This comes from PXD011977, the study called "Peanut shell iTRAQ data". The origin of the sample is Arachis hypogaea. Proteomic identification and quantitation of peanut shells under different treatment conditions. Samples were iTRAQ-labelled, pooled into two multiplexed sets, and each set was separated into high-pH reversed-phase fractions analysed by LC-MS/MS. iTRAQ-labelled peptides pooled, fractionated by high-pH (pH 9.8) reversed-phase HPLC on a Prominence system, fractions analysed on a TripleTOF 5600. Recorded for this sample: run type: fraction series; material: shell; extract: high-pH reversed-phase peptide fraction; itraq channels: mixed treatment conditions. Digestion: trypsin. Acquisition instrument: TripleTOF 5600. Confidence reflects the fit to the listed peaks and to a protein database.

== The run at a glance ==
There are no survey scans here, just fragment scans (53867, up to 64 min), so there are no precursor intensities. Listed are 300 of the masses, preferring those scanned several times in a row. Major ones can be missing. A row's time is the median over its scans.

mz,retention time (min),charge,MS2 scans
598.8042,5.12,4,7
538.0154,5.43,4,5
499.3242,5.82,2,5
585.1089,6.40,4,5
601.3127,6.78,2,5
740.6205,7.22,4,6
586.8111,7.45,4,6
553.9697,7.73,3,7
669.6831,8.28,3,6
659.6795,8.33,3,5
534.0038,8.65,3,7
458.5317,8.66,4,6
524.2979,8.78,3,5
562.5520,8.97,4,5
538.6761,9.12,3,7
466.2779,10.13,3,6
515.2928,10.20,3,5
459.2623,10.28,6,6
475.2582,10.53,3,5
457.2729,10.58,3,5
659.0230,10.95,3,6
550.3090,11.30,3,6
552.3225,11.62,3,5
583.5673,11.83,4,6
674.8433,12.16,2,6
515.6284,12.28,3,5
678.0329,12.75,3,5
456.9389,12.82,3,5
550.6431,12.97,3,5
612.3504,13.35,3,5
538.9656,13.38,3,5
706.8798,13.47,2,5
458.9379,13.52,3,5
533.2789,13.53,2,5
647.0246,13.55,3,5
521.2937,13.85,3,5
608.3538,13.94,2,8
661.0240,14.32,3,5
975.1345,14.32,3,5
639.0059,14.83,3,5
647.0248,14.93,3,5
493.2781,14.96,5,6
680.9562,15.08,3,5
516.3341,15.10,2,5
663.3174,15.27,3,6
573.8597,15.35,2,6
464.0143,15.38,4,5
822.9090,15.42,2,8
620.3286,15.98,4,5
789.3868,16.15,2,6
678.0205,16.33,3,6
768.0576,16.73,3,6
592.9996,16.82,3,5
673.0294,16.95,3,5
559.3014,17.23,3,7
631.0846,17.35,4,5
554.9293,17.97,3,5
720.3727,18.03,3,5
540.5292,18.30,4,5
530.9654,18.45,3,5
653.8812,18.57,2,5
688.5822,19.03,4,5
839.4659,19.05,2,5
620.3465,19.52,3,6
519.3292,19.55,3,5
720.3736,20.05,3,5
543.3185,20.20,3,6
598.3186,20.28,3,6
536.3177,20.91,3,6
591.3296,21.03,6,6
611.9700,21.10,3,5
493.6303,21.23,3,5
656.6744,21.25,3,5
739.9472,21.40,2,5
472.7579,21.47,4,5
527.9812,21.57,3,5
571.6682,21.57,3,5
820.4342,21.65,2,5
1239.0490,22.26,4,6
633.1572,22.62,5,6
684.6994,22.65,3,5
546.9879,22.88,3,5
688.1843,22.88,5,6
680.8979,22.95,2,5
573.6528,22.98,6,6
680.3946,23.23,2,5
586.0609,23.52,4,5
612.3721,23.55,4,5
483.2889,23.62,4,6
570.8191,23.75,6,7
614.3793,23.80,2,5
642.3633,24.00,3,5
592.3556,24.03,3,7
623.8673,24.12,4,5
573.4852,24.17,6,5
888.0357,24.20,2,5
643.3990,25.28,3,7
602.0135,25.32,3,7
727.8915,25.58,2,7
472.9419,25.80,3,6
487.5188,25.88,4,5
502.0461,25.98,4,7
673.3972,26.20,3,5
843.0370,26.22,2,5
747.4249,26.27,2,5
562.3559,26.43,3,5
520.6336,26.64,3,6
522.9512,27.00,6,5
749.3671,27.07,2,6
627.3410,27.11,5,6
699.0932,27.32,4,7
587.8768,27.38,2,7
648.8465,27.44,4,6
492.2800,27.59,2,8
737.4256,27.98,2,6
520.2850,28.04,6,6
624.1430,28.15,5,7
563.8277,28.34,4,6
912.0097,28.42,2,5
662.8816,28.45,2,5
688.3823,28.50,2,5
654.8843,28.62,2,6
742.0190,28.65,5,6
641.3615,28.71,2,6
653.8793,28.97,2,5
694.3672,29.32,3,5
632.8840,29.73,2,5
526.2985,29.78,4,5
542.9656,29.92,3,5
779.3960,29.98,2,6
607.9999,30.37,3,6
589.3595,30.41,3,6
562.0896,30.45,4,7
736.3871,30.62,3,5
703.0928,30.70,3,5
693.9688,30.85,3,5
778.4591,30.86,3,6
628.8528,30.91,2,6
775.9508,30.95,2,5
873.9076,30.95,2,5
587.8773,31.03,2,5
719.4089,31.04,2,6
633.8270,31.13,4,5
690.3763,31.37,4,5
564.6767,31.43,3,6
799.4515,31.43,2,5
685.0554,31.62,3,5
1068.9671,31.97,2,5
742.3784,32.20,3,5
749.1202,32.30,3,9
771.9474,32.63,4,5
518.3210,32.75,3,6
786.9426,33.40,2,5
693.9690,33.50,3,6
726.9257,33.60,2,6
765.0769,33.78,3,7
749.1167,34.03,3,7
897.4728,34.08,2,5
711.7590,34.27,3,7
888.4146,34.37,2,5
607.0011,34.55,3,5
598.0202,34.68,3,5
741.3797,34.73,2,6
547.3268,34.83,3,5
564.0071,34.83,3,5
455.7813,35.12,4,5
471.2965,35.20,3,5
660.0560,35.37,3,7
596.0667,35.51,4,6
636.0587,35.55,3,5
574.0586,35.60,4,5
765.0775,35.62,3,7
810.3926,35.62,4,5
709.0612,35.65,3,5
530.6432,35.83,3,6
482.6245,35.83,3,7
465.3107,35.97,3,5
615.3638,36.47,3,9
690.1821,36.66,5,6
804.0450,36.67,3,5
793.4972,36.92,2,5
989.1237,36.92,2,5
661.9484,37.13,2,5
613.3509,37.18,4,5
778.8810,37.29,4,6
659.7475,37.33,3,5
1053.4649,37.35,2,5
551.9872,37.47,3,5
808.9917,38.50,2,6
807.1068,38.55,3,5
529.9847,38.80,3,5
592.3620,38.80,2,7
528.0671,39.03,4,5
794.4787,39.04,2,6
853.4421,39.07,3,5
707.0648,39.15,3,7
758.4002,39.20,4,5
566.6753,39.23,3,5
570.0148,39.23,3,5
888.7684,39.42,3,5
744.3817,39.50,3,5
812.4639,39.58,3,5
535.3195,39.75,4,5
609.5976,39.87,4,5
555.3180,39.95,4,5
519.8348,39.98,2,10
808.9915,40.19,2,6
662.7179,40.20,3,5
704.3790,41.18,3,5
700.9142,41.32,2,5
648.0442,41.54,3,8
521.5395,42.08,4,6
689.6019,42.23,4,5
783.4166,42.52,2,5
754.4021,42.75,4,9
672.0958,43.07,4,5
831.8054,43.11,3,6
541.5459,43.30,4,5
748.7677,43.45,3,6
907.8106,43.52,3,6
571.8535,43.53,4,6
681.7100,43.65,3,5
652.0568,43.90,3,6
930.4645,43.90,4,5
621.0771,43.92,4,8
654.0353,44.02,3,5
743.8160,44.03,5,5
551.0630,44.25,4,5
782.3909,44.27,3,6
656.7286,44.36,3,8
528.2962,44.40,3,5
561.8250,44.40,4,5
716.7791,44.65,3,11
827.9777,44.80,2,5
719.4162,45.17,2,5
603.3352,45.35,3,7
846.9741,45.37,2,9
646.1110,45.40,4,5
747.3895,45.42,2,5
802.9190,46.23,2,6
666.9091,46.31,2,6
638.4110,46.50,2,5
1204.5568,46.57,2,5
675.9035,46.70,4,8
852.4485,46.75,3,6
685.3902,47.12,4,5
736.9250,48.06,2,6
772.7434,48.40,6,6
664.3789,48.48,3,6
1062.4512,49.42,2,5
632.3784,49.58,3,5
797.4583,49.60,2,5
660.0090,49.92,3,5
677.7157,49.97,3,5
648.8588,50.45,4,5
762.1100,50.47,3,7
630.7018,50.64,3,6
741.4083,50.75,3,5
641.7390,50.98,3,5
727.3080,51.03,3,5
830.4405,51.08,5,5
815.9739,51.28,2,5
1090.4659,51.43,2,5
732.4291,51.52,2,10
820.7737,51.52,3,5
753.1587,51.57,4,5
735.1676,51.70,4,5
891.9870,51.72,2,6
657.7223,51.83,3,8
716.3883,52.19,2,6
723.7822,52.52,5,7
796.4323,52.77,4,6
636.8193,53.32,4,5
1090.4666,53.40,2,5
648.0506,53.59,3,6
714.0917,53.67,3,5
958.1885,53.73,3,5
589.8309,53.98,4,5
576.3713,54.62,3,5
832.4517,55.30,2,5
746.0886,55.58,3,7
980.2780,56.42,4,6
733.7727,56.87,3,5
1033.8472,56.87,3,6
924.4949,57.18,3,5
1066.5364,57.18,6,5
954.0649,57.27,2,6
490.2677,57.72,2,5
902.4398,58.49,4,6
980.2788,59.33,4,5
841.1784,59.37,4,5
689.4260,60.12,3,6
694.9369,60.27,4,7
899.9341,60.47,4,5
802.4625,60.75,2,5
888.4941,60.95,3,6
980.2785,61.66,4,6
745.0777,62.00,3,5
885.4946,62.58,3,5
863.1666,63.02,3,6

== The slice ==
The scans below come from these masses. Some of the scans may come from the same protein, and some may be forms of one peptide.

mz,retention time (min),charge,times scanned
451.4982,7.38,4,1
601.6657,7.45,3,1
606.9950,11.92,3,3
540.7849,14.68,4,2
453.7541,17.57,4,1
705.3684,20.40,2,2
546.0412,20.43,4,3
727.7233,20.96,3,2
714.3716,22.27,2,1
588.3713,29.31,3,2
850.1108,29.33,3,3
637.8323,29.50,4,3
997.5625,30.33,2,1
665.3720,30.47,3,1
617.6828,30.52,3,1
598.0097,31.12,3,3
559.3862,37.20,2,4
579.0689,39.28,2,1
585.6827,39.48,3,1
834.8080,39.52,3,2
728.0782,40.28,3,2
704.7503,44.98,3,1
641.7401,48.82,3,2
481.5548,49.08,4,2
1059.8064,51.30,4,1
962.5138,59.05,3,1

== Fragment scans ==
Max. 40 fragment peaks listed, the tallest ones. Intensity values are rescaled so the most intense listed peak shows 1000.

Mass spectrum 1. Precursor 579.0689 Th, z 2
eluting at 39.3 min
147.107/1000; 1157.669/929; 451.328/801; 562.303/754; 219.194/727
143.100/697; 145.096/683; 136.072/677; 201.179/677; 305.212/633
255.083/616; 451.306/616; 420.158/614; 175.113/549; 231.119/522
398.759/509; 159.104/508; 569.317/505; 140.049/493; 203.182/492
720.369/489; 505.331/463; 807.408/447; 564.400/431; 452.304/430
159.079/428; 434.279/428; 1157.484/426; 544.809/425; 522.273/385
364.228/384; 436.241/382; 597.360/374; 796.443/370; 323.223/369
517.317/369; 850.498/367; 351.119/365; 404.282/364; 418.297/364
Peak annotations: no assignments
Best match: unknown

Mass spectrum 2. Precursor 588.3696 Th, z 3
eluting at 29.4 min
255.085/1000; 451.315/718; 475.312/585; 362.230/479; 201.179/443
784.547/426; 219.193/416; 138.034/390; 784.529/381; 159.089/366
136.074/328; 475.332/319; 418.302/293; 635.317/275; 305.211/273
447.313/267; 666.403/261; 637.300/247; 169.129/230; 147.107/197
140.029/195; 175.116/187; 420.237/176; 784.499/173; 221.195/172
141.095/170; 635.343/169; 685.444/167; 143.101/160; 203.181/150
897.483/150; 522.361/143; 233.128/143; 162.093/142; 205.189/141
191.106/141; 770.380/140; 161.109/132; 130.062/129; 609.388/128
Peak annotations: {"y1": 451.315, "y2": 522.361, "y3": 609.388, "y4": 666.403, "b1": 362.230, "b2": 475.312, "b4": 685.444, "b5": 784.529, "a2": 447.313, "intact tag": 305.211}
Best match: (+304.21)-GLIPVLAEGSAK(+304.21) (very strong, 99%)
Protein: Pyruvate kinase (Ahy_A05g023588, A0A445D3V5)

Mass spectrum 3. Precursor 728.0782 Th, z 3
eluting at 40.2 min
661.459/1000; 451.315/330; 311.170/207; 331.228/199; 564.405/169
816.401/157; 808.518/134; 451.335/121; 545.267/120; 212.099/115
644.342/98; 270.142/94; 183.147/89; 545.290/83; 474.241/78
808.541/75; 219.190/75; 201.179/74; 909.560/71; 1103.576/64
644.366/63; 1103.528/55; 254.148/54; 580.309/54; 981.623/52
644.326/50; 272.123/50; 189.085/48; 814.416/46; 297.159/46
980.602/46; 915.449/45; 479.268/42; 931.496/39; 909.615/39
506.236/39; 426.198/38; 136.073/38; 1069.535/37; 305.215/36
Peak annotations: {"y1": 451.315, "y2": 564.405, "y3": 661.459, "y3++": 331.228, "y4": 808.518, "y5": 909.560, "y6": 980.602, "b2": 189.085, "b9": 931.496, "b11": 1103.528, "b3-H2O": 270.142, "b6-H2O": 580.309, "b8-H2O": 814.416, "VGD internal": 272.123, "VPN internal": 311.170, "PNVYA internal": 545.267, "immonium Y": 136.073}
Best match: TSVPNVYAVGDVATFPLK(+304.21) (very strong, 99%)
Protein: monodehydroascorbate reductase (NADH) (Ahy_A02g005596, A0A445E7N6)

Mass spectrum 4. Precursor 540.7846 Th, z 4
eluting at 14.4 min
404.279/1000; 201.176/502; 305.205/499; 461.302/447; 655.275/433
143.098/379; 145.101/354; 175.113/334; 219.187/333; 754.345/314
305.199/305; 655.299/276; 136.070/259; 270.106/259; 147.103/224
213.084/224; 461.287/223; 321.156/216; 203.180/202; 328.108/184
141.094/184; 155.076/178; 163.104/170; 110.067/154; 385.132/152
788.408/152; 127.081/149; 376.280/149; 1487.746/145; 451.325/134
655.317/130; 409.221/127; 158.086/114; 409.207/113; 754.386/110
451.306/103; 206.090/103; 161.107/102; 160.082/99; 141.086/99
Peak annotations: {"y3": 409.221, "y5": 655.299, "y6": 754.345, "y10": 1487.746, "b1": 404.279, "b2": 461.302, "b5": 788.408, "y2-NH3": 321.156, "a1": 376.280, "GPD internal": 270.106, "GPDD internal": 385.132}
Best match: (+304.21)-VGPDDADK(+304.21)VDMAYR (very strong, 99%)
Protein: Alanine--tRNA ligase (Ahy_B03g067845, A0A445A7V3)

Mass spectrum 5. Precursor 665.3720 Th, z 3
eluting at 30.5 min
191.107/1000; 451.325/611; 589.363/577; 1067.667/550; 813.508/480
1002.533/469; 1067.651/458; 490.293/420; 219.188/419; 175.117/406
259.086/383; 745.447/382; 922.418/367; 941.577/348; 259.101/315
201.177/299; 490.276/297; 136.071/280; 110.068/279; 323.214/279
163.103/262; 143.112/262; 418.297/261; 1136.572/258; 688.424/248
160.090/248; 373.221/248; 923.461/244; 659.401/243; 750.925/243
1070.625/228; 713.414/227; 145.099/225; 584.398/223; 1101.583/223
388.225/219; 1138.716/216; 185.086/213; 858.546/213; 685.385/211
Peak annotations: {"y1": 175.117, "y3": 388.225, "y9": 1136.572, "b2": 490.293, "b3": 589.363, "b4": 688.424, "b5": 745.447, "b6": 858.546, "b7-H2O": 941.577}
Best match: (+304.21)-ANVVGITINEYQVNR (very strong, 99%)
Protein: Methyltransferase (Ahy_A07g034760, A0A445CCX5)

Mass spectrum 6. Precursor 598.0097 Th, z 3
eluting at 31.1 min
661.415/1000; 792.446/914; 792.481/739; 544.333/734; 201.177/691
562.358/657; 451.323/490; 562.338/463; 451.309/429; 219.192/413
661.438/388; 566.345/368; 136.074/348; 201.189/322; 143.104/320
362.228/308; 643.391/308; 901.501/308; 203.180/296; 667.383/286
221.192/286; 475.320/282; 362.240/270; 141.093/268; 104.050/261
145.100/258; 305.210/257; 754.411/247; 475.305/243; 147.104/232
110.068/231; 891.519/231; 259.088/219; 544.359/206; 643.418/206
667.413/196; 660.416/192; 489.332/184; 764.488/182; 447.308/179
Peak annotations: {"y1": 451.323, "y2": 566.345, "y3": 667.383, "y4": 754.411, "y5": 901.501, "b1": 362.228, "b2": 475.320, "b3": 562.358, "b4": 661.415, "b5": 792.446, "b6": 891.519, "b3-H2O": 544.333, "b4-H2O": 643.418, "immonium M": 104.050, "intact tag": 305.210}
Best match: (+304.21)-GISVMVFSTDK(+304.21) (very strong, 99%)
Protein: Alanine--tRNA ligase (Ahy_B03g067845, A0A445A7V3)

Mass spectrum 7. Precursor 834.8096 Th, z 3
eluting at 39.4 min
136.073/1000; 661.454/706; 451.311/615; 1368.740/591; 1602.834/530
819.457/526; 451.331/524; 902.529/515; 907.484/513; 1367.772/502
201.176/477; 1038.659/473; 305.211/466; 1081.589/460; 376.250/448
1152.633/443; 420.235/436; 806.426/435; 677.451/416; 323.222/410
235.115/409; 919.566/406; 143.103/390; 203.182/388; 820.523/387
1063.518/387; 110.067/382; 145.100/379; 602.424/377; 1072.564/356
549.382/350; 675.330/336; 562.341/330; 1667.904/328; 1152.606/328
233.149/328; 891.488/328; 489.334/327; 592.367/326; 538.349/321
Peak annotations: {"y1": 451.311, "y3": 661.454, "b3": 592.367, "b5": 819.457, "b7": 1081.589, "b8": 1152.633}
Best match: (+304.21)-TSVP(+15.99)NVYAVGDVATFPLK(+304.21) (very weak, 35%)
Protein: monodehydroascorbate reductase (NADH) (Ahy_A02g005596, A0A445E7N6), if the peptide is right

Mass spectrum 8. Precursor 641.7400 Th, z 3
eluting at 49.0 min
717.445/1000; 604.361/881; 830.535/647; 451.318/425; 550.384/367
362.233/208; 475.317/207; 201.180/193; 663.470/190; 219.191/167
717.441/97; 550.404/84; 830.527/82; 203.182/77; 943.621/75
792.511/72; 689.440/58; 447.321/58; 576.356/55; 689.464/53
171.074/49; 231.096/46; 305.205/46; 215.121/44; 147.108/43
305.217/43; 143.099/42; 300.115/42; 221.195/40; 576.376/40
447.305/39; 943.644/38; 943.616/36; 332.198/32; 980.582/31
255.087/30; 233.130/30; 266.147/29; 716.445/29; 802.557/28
Peak annotations: {"y1": 451.318, "y2": 550.384, "y3": 663.470, "y4": 792.511, "y6": 980.582, "b1": 362.233, "b2": 475.317, "b3": 604.361, "b4": 717.445, "b5": 830.527, "b6": 943.616, "a2": 447.321, "a3": 576.356, "TE internal": 231.096}
Best match: (+304.21)-GIELILSTEIVK(+304.21) (very strong, 99%)
Protein: monodehydroascorbate reductase (NADH) (Ahy_A02g005596, A0A445E7N6)

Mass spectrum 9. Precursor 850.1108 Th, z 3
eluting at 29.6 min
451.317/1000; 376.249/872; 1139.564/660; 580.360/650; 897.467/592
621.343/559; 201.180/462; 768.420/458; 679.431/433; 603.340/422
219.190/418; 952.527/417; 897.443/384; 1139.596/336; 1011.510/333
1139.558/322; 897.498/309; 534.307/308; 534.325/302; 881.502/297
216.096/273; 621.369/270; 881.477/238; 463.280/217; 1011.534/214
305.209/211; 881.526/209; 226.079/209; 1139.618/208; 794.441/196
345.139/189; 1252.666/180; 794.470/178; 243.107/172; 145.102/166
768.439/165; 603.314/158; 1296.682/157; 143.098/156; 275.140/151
Peak annotations: {"y1": 451.317, "y2": 580.360, "y3": 679.431, "y4": 794.470, "y5": 881.477, "y6": 952.527, "y9": 1296.682, "b1": 376.249, "b2": 463.280, "b3": 534.325, "b4": 621.343, "b5": 768.420, "b6": 897.467, "b7": 1011.510, "b8": 1139.564, "b9": 1252.666, "b4-H2O": 603.340, "NQ internal": 243.107, "SQE internal": 345.139}
Best match: (+304.21)-ASASFENQLSQEASDVEK(+304.21) (very strong, 99%)
Protein: NADPH-protochlorophyllide oxidoreductase (Ahy_A08g040226, A0A445BZ81)

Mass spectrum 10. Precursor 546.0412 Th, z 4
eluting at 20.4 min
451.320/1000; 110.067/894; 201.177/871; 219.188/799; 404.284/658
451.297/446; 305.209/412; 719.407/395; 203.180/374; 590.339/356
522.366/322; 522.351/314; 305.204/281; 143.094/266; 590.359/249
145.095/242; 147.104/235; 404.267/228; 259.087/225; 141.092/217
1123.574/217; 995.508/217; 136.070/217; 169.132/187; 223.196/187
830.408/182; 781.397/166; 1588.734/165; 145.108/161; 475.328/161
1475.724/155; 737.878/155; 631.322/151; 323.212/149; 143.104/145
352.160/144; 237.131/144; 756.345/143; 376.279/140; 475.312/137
Peak annotations: {"y1": 451.320, "y2": 522.351, "b1": 404.284, "b2": 475.312, "b3": 590.339, "b6": 995.508, "b7": 1123.574, "b11": 1588.734, "b12++": 830.408, "a1": 376.279}
Best match: (+304.21)-VADEFEQHVDNAAK(+304.21) (very strong, 99%)
Protein: Alanine--tRNA ligase (Ahy_B03g067845, A0A445A7V3)

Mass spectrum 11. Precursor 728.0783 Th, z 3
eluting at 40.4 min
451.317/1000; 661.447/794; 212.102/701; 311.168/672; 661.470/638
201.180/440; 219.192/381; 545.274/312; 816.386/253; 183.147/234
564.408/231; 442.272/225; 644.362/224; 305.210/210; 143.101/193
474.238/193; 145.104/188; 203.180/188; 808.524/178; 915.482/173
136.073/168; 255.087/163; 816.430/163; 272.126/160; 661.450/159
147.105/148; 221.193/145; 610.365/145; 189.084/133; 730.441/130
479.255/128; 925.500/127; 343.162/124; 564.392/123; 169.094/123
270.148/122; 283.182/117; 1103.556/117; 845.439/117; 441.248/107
Same precursor as scan 3 and at about the same time. Recurring here: that scan's b2, y1, y2, y3 and y4.
Peak annotations: {"y1": 451.317, "y2": 564.408, "y3": 661.450, "y4": 808.524, "b2": 189.084, "b11": 1103.556, "b3-H2O": 270.148, "VGD internal": 272.126, "AVGD internal": 343.162, "PNVY internal": 474.238, "PNVYA internal": 545.274, "immonium Y": 136.073, "intact tag": 305.210}
Best match: TSVPNVYAVGDVATFPLK(+304.21) (strong, 85%)
Protein: monodehydroascorbate reductase (NADH) (Ahy_A02g005596, A0A445E7N6)

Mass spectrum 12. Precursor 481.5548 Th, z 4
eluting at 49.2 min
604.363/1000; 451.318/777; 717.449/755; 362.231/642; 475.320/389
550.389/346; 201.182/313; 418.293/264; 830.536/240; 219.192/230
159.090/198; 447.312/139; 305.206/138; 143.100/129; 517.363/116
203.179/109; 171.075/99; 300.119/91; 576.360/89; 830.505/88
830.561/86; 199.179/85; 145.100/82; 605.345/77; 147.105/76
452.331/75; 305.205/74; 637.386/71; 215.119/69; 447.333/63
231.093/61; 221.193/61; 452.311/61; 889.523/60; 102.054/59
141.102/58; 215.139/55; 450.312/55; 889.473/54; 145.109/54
Same neutral mass as scan 8, in a different charge state and at about the same time. Recurring here: that scan's b1, b2, b3, b4, b5, y1 and y2.
Peak annotations: {"y1": 451.318, "y2": 550.389, "b1": 362.231, "b2": 475.320, "b3": 604.363, "b4": 717.449, "b5": 830.536, "a3": 576.360, "immonium E": 102.054}
Best match: (+304.21)-GIELILSTEIVK(+304.21) (very strong, 99%)
Protein: monodehydroascorbate reductase (NADH) (Ahy_A02g005596, A0A445E7N6)

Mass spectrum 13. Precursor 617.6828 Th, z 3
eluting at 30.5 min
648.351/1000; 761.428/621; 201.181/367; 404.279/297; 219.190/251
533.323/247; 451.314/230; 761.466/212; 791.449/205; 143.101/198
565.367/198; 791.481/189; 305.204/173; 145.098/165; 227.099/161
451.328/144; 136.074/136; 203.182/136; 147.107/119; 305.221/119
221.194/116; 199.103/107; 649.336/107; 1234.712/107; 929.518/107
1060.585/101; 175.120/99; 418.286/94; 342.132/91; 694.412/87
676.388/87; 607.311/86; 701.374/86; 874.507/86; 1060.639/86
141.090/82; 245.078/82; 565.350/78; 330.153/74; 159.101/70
Peak annotations: {"y1": 451.314, "y2": 565.367, "y3": 694.412, "y4": 791.449, "b1": 404.279, "b2": 533.323, "b3": 648.351, "b4": 761.428, "b5": 874.507, "b7": 1060.585, "y3-H2O": 676.388, "ED internal": 245.078}
Best match: (+304.21)-VEDLLADPENK(+304.21) (very strong, 99%)
Protein: Alanine--tRNA ligase (Ahy_B03g067845, A0A445A7V3)

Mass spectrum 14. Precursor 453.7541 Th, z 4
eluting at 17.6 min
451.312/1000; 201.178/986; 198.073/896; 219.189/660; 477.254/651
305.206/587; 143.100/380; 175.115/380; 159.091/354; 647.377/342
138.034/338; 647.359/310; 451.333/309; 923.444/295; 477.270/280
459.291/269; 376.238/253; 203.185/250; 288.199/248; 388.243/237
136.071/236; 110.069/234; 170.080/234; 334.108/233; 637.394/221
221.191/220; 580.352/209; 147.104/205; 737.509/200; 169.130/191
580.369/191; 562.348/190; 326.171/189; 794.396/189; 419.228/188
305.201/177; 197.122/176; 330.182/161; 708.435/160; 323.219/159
Peak annotations: {"y1": 451.312, "y2": 580.369, "b2": 477.254, "b4": 647.359, "b5": 794.396, "b6": 923.444, "a3": 562.348}
Best match: (+304.21)-GDLGM(+15.99)EIPVEK(+304.21) (very strong, 99%)
Protein: Pyruvate kinase (Ahy_A05g023588, A0A445D3V5)

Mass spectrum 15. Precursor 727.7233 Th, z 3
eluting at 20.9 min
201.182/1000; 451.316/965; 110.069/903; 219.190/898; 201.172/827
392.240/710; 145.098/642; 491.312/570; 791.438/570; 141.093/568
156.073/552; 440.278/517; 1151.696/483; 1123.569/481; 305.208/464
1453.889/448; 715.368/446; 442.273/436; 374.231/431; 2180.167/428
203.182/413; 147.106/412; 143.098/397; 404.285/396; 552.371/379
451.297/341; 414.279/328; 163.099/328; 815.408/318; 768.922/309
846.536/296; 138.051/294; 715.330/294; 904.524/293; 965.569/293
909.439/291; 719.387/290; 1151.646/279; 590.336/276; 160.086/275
Same neutral mass as scan 10, in a different charge state. Shared peaks include that scan's b1, b3, b7 and y1.
Peak annotations: {"y1": 451.316, "b1": 404.285, "b3": 590.336, "b4": 719.387, "b7": 1123.569, "immonium H": 110.069}
Best match: (+304.21)-VADEFEQHVDNAAK(+304.21) (strong, 90%)
Protein: Alanine--tRNA ligase (Ahy_B03g067845, A0A445A7V3)

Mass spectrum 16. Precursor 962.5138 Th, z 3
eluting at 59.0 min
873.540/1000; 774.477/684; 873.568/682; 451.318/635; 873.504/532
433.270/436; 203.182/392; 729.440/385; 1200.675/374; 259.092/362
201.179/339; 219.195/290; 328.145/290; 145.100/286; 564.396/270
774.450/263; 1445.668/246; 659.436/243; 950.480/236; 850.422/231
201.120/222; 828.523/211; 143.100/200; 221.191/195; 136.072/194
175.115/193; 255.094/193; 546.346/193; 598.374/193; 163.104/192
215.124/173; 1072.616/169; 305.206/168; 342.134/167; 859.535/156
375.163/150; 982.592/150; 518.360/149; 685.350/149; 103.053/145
Peak annotations: {"y1": 451.318, "y3": 729.440, "b1": 433.270, "b2": 546.346, "b3": 659.436, "b4": 774.477, "b5": 873.540, "b8": 1200.675, "a2": 518.360}
Best match: (+304.21)-QLIDVPTEFSEEMSFVMFK(+304.21) (strong, 90%)
Protein: histone acetyltransferase (Ahy_A03g011405, A0A445DQM7)

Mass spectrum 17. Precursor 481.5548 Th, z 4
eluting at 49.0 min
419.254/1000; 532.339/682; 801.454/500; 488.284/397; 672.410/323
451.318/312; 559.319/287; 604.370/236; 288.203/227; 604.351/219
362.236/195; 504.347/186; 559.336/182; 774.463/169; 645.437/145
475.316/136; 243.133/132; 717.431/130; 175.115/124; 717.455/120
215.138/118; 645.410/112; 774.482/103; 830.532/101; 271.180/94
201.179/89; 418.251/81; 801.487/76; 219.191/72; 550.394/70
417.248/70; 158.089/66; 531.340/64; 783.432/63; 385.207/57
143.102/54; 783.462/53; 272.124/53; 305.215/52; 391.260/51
The same precursor as scan 12 and at about the same time. Shared peaks include that scan's b1, b2, b3, b4, b5, y1 and y2.
Peak annotations: {"y1": 451.318, "y2": 550.394, "b1": 362.236, "b2": 475.316, "b3": 604.351, "b4": 717.455, "b5": 830.532, "intact tag": 305.215}
Best match: (+304.21)-GIELILSTEIVK(+304.21) (very strong, 99%)
Protein: monodehydroascorbate reductase (NADH) (Ahy_A02g005596, A0A445E7N6)

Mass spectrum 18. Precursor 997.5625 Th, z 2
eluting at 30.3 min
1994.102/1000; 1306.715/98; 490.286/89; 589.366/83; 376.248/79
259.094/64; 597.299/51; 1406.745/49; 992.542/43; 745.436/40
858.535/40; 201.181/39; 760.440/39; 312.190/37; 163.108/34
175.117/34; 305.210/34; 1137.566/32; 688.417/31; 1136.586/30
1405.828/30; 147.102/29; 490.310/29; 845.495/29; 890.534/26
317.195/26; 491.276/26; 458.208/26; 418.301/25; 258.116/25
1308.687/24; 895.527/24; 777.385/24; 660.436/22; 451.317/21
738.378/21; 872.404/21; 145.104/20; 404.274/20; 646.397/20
Same neutral mass as scan 5, at another charge and at about the same time. Recurring here: scan 5's b2, b3, b4, b5, b6, y1 and y9.
Peak annotations: {"y1": 175.117, "y9": 1136.586, "b1": 376.248, "b2": 490.286, "b3": 589.366, "b4": 688.417, "b5": 745.436, "b6": 858.535, "intact tag": 305.210}
Best match: (+304.21)-ANVVGITINEYQVNR (very strong, 99%)
Protein: Methyltransferase (Ahy_A07g034760, A0A445CCX5)

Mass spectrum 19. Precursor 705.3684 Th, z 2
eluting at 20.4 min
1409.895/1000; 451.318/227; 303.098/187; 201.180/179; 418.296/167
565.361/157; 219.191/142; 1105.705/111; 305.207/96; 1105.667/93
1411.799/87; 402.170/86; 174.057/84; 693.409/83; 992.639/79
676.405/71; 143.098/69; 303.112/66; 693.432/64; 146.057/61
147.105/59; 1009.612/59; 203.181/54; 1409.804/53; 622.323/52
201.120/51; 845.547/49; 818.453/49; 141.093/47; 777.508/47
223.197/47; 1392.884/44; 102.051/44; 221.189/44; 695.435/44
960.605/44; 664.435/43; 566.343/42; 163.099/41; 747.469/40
Peak annotations: {"y1": 451.318, "y2": 565.361, "y3": 693.409, "b1": 174.057, "b2": 303.098, "b3": 402.170, "y3-NH3": 676.405}
Best match: (+42.01)-MEVSDLQNK(+304.21) (very strong, 99%)
Protein: TCP domain-containing protein (Ahy_B04g069250, A0A444ZC14)

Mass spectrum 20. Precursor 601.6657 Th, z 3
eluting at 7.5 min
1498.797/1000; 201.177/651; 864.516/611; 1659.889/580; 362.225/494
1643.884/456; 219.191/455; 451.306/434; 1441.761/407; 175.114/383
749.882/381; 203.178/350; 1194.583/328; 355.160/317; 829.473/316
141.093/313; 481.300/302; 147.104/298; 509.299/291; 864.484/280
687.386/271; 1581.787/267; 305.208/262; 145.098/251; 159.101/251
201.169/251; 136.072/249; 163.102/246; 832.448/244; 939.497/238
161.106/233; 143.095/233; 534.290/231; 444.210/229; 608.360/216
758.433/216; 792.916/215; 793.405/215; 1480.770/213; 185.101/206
Peak annotations: {"y5": 864.516, "y10": 1441.761, "b2": 509.299, "b3": 608.360, "a2": 481.300}
Best match: (+304.21)-GFVSEDEAGK(+304.21)R (strong, 90%)
Protein: a variant or close relative of NADPH-protochlorophyllide oxidoreductase (Ahy_A08g040226, A0A445BZ81)

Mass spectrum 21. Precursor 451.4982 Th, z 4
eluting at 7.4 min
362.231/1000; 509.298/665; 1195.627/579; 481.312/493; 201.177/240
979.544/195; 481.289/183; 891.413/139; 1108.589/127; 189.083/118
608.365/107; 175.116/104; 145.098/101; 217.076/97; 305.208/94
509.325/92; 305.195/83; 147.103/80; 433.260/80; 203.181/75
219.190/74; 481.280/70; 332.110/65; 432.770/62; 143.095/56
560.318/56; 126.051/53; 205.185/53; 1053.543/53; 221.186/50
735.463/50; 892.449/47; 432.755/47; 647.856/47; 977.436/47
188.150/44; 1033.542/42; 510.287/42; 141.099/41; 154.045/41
Peak annotations: {"y1": 175.116, "y5++": 432.770, "y6": 979.544, "y7": 1108.589, "y8": 1195.627, "y9++": 647.856, "b1": 362.231, "b2": 509.298, "b3": 608.365, "y6-H2O++": 481.280, "a2": 481.312, "SED internal": 332.110}
Best match: (+304.21)-GFVSEDEAGK(+304.21)R (very strong, 99%)
Protein: a variant or close relative of NADPH-protochlorophyllide oxidoreductase (Ahy_A08g040226, A0A445BZ81)

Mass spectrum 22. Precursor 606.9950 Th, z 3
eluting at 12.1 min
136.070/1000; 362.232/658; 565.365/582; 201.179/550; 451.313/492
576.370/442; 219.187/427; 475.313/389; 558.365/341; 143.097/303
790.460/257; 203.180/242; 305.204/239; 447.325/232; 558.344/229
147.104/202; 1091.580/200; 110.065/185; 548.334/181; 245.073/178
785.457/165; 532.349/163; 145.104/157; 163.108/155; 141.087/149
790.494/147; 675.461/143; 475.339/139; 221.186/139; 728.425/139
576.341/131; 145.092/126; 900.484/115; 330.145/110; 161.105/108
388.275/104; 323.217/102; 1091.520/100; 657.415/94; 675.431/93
Peak annotations: {"y1": 451.313, "y2": 565.365, "y3": 728.425, "y4": 785.457, "y5": 900.484, "b1": 362.232, "b2": 475.313, "b3": 576.370, "b4": 675.431, "b5": 790.460, "y2-NH3": 548.334, "b3-H2O": 558.365, "b4-H2O": 657.415, "a2": 447.325}
Best match: (+304.21)-GLTVDEDGYNK(+304.21) (very strong, 99%)
Protein: Alanine--tRNA ligase (Ahy_B03g067845, A0A445A7V3)

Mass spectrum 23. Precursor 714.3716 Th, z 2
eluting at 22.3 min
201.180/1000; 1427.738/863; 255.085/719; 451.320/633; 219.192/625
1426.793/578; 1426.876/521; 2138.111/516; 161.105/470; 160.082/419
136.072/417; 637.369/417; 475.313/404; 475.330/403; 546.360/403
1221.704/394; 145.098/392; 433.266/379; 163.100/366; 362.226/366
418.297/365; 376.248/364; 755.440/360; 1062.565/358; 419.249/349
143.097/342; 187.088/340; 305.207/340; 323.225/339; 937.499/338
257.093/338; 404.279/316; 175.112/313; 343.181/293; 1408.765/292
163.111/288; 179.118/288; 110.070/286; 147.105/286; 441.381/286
Peak annotations: no assignments
Best match: unassigned

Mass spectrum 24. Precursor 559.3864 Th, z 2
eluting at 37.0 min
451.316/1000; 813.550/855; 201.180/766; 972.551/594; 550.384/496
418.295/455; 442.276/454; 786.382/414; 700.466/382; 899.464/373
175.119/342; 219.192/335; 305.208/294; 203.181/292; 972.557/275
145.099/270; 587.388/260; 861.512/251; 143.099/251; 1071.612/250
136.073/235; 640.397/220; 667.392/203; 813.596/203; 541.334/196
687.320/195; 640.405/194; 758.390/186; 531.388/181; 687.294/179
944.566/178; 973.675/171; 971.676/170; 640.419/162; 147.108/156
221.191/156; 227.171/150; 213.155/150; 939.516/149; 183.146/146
Peak annotations: {"y1": 175.119, "y5": 587.388, "y6": 700.466, "b1": 418.295, "b2": 531.388, "parent-H2O++": 550.384}
Best match: (+304.21)-LIVVLTR (moderate, 65%) / (+304.21)-LISLLVR (very weak, 5%)
Protein: Pyruvate kinase (Ahy_A05g023588, A0A445D3V5), if the peptide is right

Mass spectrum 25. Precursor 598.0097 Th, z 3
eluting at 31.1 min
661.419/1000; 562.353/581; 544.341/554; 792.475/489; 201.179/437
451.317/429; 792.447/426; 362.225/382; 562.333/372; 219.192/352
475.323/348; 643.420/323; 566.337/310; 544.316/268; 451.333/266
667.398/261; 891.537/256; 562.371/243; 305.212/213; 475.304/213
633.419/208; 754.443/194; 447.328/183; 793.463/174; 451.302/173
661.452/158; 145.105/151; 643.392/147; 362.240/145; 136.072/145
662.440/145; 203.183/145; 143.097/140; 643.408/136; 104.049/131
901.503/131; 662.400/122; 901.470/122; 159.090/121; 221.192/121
The same precursor as scan 6 and at about the same time. Recurring here: scan 6's b3, b4, b5, b6, y1, y2, y3 and y5.
Peak annotations: {"y1": 451.317, "y2": 566.337, "y3": 667.398, "y4": 754.443, "y5": 901.503, "b1": 362.240, "b2": 475.323, "b3": 562.353, "b4": 661.419, "b5": 792.447, "b6": 891.537, "b3-H2O": 544.341, "b4-H2O": 643.408, "a2": 447.328, "intact tag": 305.212}
Best match: (+304.21)-GISVMVFSTDK(+304.21) (very strong, 99%)
Protein: Alanine--tRNA ligase (Ahy_B03g067845, A0A445A7V3)

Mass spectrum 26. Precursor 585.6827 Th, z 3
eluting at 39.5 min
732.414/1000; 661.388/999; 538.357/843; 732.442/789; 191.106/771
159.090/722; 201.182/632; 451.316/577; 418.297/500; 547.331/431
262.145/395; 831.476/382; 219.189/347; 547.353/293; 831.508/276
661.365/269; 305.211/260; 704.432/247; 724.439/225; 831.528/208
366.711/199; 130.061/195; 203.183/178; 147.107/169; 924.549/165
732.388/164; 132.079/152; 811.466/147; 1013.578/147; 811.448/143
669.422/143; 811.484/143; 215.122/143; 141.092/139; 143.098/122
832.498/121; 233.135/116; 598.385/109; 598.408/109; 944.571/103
Peak annotations: {"y1": 451.316, "y2": 538.357, "y3": 724.439, "y4": 811.466, "y5": 924.549, "b1": 418.297, "b2": 547.331, "b3": 661.388, "b4": 732.414, "b5": 831.476, "b6": 944.571, "b7-H2O": 1013.578, "immonium W": 159.090, "intact tag": 305.211}
Best match: (+304.21)-LENAVLSWSK(+304.21) (very strong, 99%)
Protein: Sucrose-phosphate synthase (Ahy_A01g001265, A0A445EMT6)

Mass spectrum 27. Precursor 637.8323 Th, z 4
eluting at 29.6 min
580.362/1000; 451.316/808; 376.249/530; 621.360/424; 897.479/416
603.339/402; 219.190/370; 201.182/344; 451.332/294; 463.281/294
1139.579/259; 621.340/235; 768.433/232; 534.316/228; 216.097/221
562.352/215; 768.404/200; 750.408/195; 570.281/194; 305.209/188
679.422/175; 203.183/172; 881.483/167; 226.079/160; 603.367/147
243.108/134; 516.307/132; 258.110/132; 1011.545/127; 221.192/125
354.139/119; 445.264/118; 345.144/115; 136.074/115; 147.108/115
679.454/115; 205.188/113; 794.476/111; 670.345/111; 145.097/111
Same neutral mass as scan 9, at another charge and at about the same time. The peaks in common include scan 9's b3, b5, b6, b8, y1, y2, y3 and y5.
Peak annotations: {"y1": 451.316, "y2": 580.362, "y3": 679.422, "y5": 881.483, "b1": 376.249, "b2": 463.281, "b3": 534.316, "b4": 621.360, "b5": 768.433, "b6": 897.479, "b8": 1139.579, "y2-H2O": 562.352, "b2-H2O": 445.264, "b3-H2O": 516.307, "b4-H2O": 603.339, "b5-H2O": 750.408, "SQ internal": 216.097, "NQ internal": 243.108, "QE internal": 258.110}
Best match: (+304.21)-ASASFENQLSQEASDVEK(+304.21) (very strong, 99%)
Protein: NADPH-protochlorophyllide oxidoreductase (Ahy_A08g040226, A0A445BZ81)

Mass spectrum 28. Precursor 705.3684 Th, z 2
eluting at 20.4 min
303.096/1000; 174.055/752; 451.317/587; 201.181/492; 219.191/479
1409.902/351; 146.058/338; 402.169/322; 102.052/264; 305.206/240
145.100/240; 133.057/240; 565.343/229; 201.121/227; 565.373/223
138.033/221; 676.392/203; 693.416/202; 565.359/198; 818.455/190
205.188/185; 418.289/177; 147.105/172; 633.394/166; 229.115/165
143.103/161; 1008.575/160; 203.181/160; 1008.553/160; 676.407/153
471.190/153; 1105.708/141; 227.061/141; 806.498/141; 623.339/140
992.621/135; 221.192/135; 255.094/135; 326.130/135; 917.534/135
The same precursor as scan 19 and at about the same time. Recurring here: scan 19's b1, b2, b3, y1, y2 and y3.
Peak annotations: {"y1": 451.317, "y2": 565.359, "y3": 693.416, "y4": 806.498, "y6": 1008.553, "b1": 174.055, "b2": 303.096, "b3": 402.169, "y3-NH3": 676.392, "b4-H2O": 471.190}
Best match: (+42.01)-MEVSDLQNK(+304.21) (very strong, 99%)
Protein: TCP domain-containing protein (Ahy_B04g069250, A0A444ZC14)

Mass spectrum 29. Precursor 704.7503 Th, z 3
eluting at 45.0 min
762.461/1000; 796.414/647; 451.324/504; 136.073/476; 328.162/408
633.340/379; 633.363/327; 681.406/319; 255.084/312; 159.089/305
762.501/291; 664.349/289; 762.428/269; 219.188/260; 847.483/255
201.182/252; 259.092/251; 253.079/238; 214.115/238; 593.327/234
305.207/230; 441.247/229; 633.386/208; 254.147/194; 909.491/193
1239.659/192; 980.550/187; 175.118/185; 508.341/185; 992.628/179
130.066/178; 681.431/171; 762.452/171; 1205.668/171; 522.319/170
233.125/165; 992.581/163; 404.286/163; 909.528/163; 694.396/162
Peak annotations: {"y1": 451.324, "y3": 681.406, "y6": 992.581, "b2": 214.115, "b3": 328.162, "b4": 441.247, "b7": 694.396}
Best match: NVNLPGVVVDLPTLTEK(+304.21) (strong, 85%)
Protein: Pyruvate kinase (Ahy_A05g023588, A0A445D3V5)

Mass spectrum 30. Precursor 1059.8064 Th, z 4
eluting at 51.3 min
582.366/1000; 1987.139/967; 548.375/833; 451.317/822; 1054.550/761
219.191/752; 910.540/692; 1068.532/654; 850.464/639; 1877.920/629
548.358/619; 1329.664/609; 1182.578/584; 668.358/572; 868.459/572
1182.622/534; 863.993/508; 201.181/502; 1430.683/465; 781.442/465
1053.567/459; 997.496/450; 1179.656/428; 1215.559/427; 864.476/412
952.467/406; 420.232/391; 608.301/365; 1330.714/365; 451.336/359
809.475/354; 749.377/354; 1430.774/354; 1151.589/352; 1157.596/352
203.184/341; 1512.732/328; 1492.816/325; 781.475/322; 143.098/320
Peak annotations: {"y1": 451.317, "y2": 548.375, "b3": 668.358, "b4": 781.442, "b5": 868.459, "b6": 1054.550, "b7": 1182.622, "b8": 1329.664, "b13": 1877.920, "b5-H2O": 850.464}
Best match: (+304.21)-SFELSWQFYGDNVGDTVLFGDSSPESSK(+304.21)PK(+304.21) (strong, 90%)
Protein: monodehydroascorbate reductase (NADH) (Ahy_A02g005596, A0A445E7N6)

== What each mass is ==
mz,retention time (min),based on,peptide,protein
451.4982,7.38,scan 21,(+304.21)-GFVSEDEAGK(+304.21)R,a variant or close relative of NADPH-protochlorophyllide oxidoreductase (A0A445BZ81)
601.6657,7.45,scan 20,(+304.21)-GFVSEDEAGK(+304.21)R,a variant or close relative of NADPH-protochlorophyllide oxidoreductase (A0A445BZ81)
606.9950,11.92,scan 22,(+304.21)-GLTVDEDGYNK(+304.21),Alanine--tRNA ligase (A0A445A7V3)
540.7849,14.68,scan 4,(+304.21)-VGPDDADK(+304.21)VDMAYR,Alanine--tRNA ligase (A0A445A7V3)
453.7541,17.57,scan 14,(+304.21)-GDLGM(+15.99)EIPVEK(+304.21),Pyruvate kinase (A0A445D3V5)
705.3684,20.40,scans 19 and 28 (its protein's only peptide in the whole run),(+42.01)-MEVSDLQNK(+304.21),TCP domain-containing protein (A0A444ZC14) (rests on one peptide)
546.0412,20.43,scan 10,(+304.21)-VADEFEQHVDNAAK(+304.21),Alanine--tRNA ligase (A0A445A7V3)
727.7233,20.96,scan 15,(+304.21)-VADEFEQHVDNAAK(+304.21),Alanine--tRNA ligase (A0A445A7V3)
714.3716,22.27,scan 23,unassigned,-
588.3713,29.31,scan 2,(+304.21)-GLIPVLAEGSAK(+304.21),Pyruvate kinase (A0A445D3V5)
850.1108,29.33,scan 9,(+304.21)-ASASFENQLSQEASDVEK(+304.21),NADPH-protochlorophyllide oxidoreductase (A0A445BZ81)
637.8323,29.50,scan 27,(+304.21)-ASASFENQLSQEASDVEK(+304.21),NADPH-protochlorophyllide oxidoreductase (A0A445BZ81)
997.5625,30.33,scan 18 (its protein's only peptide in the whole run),(+304.21)-ANVVGITINEYQVNR,Methyltransferase (A0A445CCX5) (rests on one peptide)
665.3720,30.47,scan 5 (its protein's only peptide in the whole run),(+304.21)-ANVVGITINEYQVNR,Methyltransferase (A0A445CCX5) (rests on one peptide)
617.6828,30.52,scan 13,(+304.21)-VEDLLADPENK(+304.21),Alanine--tRNA ligase (A0A445A7V3)
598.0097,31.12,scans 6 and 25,(+304.21)-GISVMVFSTDK(+304.21),Alanine--tRNA ligase (A0A445A7V3)
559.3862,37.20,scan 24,(+304.21)-LIVVLTR (uncertain),"Pyruvate kinase (A0A445D3V5), if the peptide is right"
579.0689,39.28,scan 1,unassigned,-
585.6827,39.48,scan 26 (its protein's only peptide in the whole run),(+304.21)-LENAVLSWSK(+304.21),Sucrose-phosphate synthase (A0A445EMT6) (rests on one peptide)
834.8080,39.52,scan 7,(+304.21)-TSVP(+15.99)NVYAVGDVATFPLK(+304.21) (only a guess),"monodehydroascorbate reductase (NADH) (A0A445E7N6), if the peptide is right"
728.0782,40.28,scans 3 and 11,TSVPNVYAVGDVATFPLK(+304.21),monodehydroascorbate reductase (NADH) (A0A445E7N6)
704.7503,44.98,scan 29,NVNLPGVVVDLPTLTEK(+304.21),Pyruvate kinase (A0A445D3V5)
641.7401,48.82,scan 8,(+304.21)-GIELILSTEIVK(+304.21),monodehydroascorbate reductase (NADH) (A0A445E7N6)
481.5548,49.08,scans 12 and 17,(+304.21)-GIELILSTEIVK(+304.21),monodehydroascorbate reductase (NADH) (A0A445E7N6)
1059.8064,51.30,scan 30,(+304.21)-SFELSWQFYGDNVGDTVLFGDSSPESSK(+304.21)PK(+304.21),monodehydroascorbate reductase (NADH) (A0A445E7N6)
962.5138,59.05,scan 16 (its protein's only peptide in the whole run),(+304.21)-QLIDVPTEFSEEMSFVMFK(+304.21),histone acetyltransferase (A0A445DQM7) (rests on one peptide)

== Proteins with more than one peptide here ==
- Scans 2, 14 and 29: 3 peptides of Pyruvate kinase (Ahy_A05g023588, A0A445D3V5). These scans cover residues 177-193, 265-275 and 451-462 of its 510 residues. Scan 24 may belong here too.
- Scans 3, 8, 11, 12, 17 and 30: 3 peptides of monodehydroascorbate reductase (NADH) (Ahy_A02g005596, A0A445E7N6). These scans cover residues 85-96, 286-303 and 350-379 of its 433 residues. Scan 7 may belong here too.
- Scans 4, 6, 10, 13, 15, 22 and 25: 5 peptides of Alanine--tRNA ligase (Ahy_B03g067845, A0A445A7V3). These scans cover residues 340-353, 469-479, 726-736, 789-802 and 967-977 of its 1048 residues.
- Scans 9, 20, 21 and 27: 2 peptides of NADPH-protochlorophyllide oxidoreductase (Ahy_A08g040226, A0A445BZ81) or of its close relatives.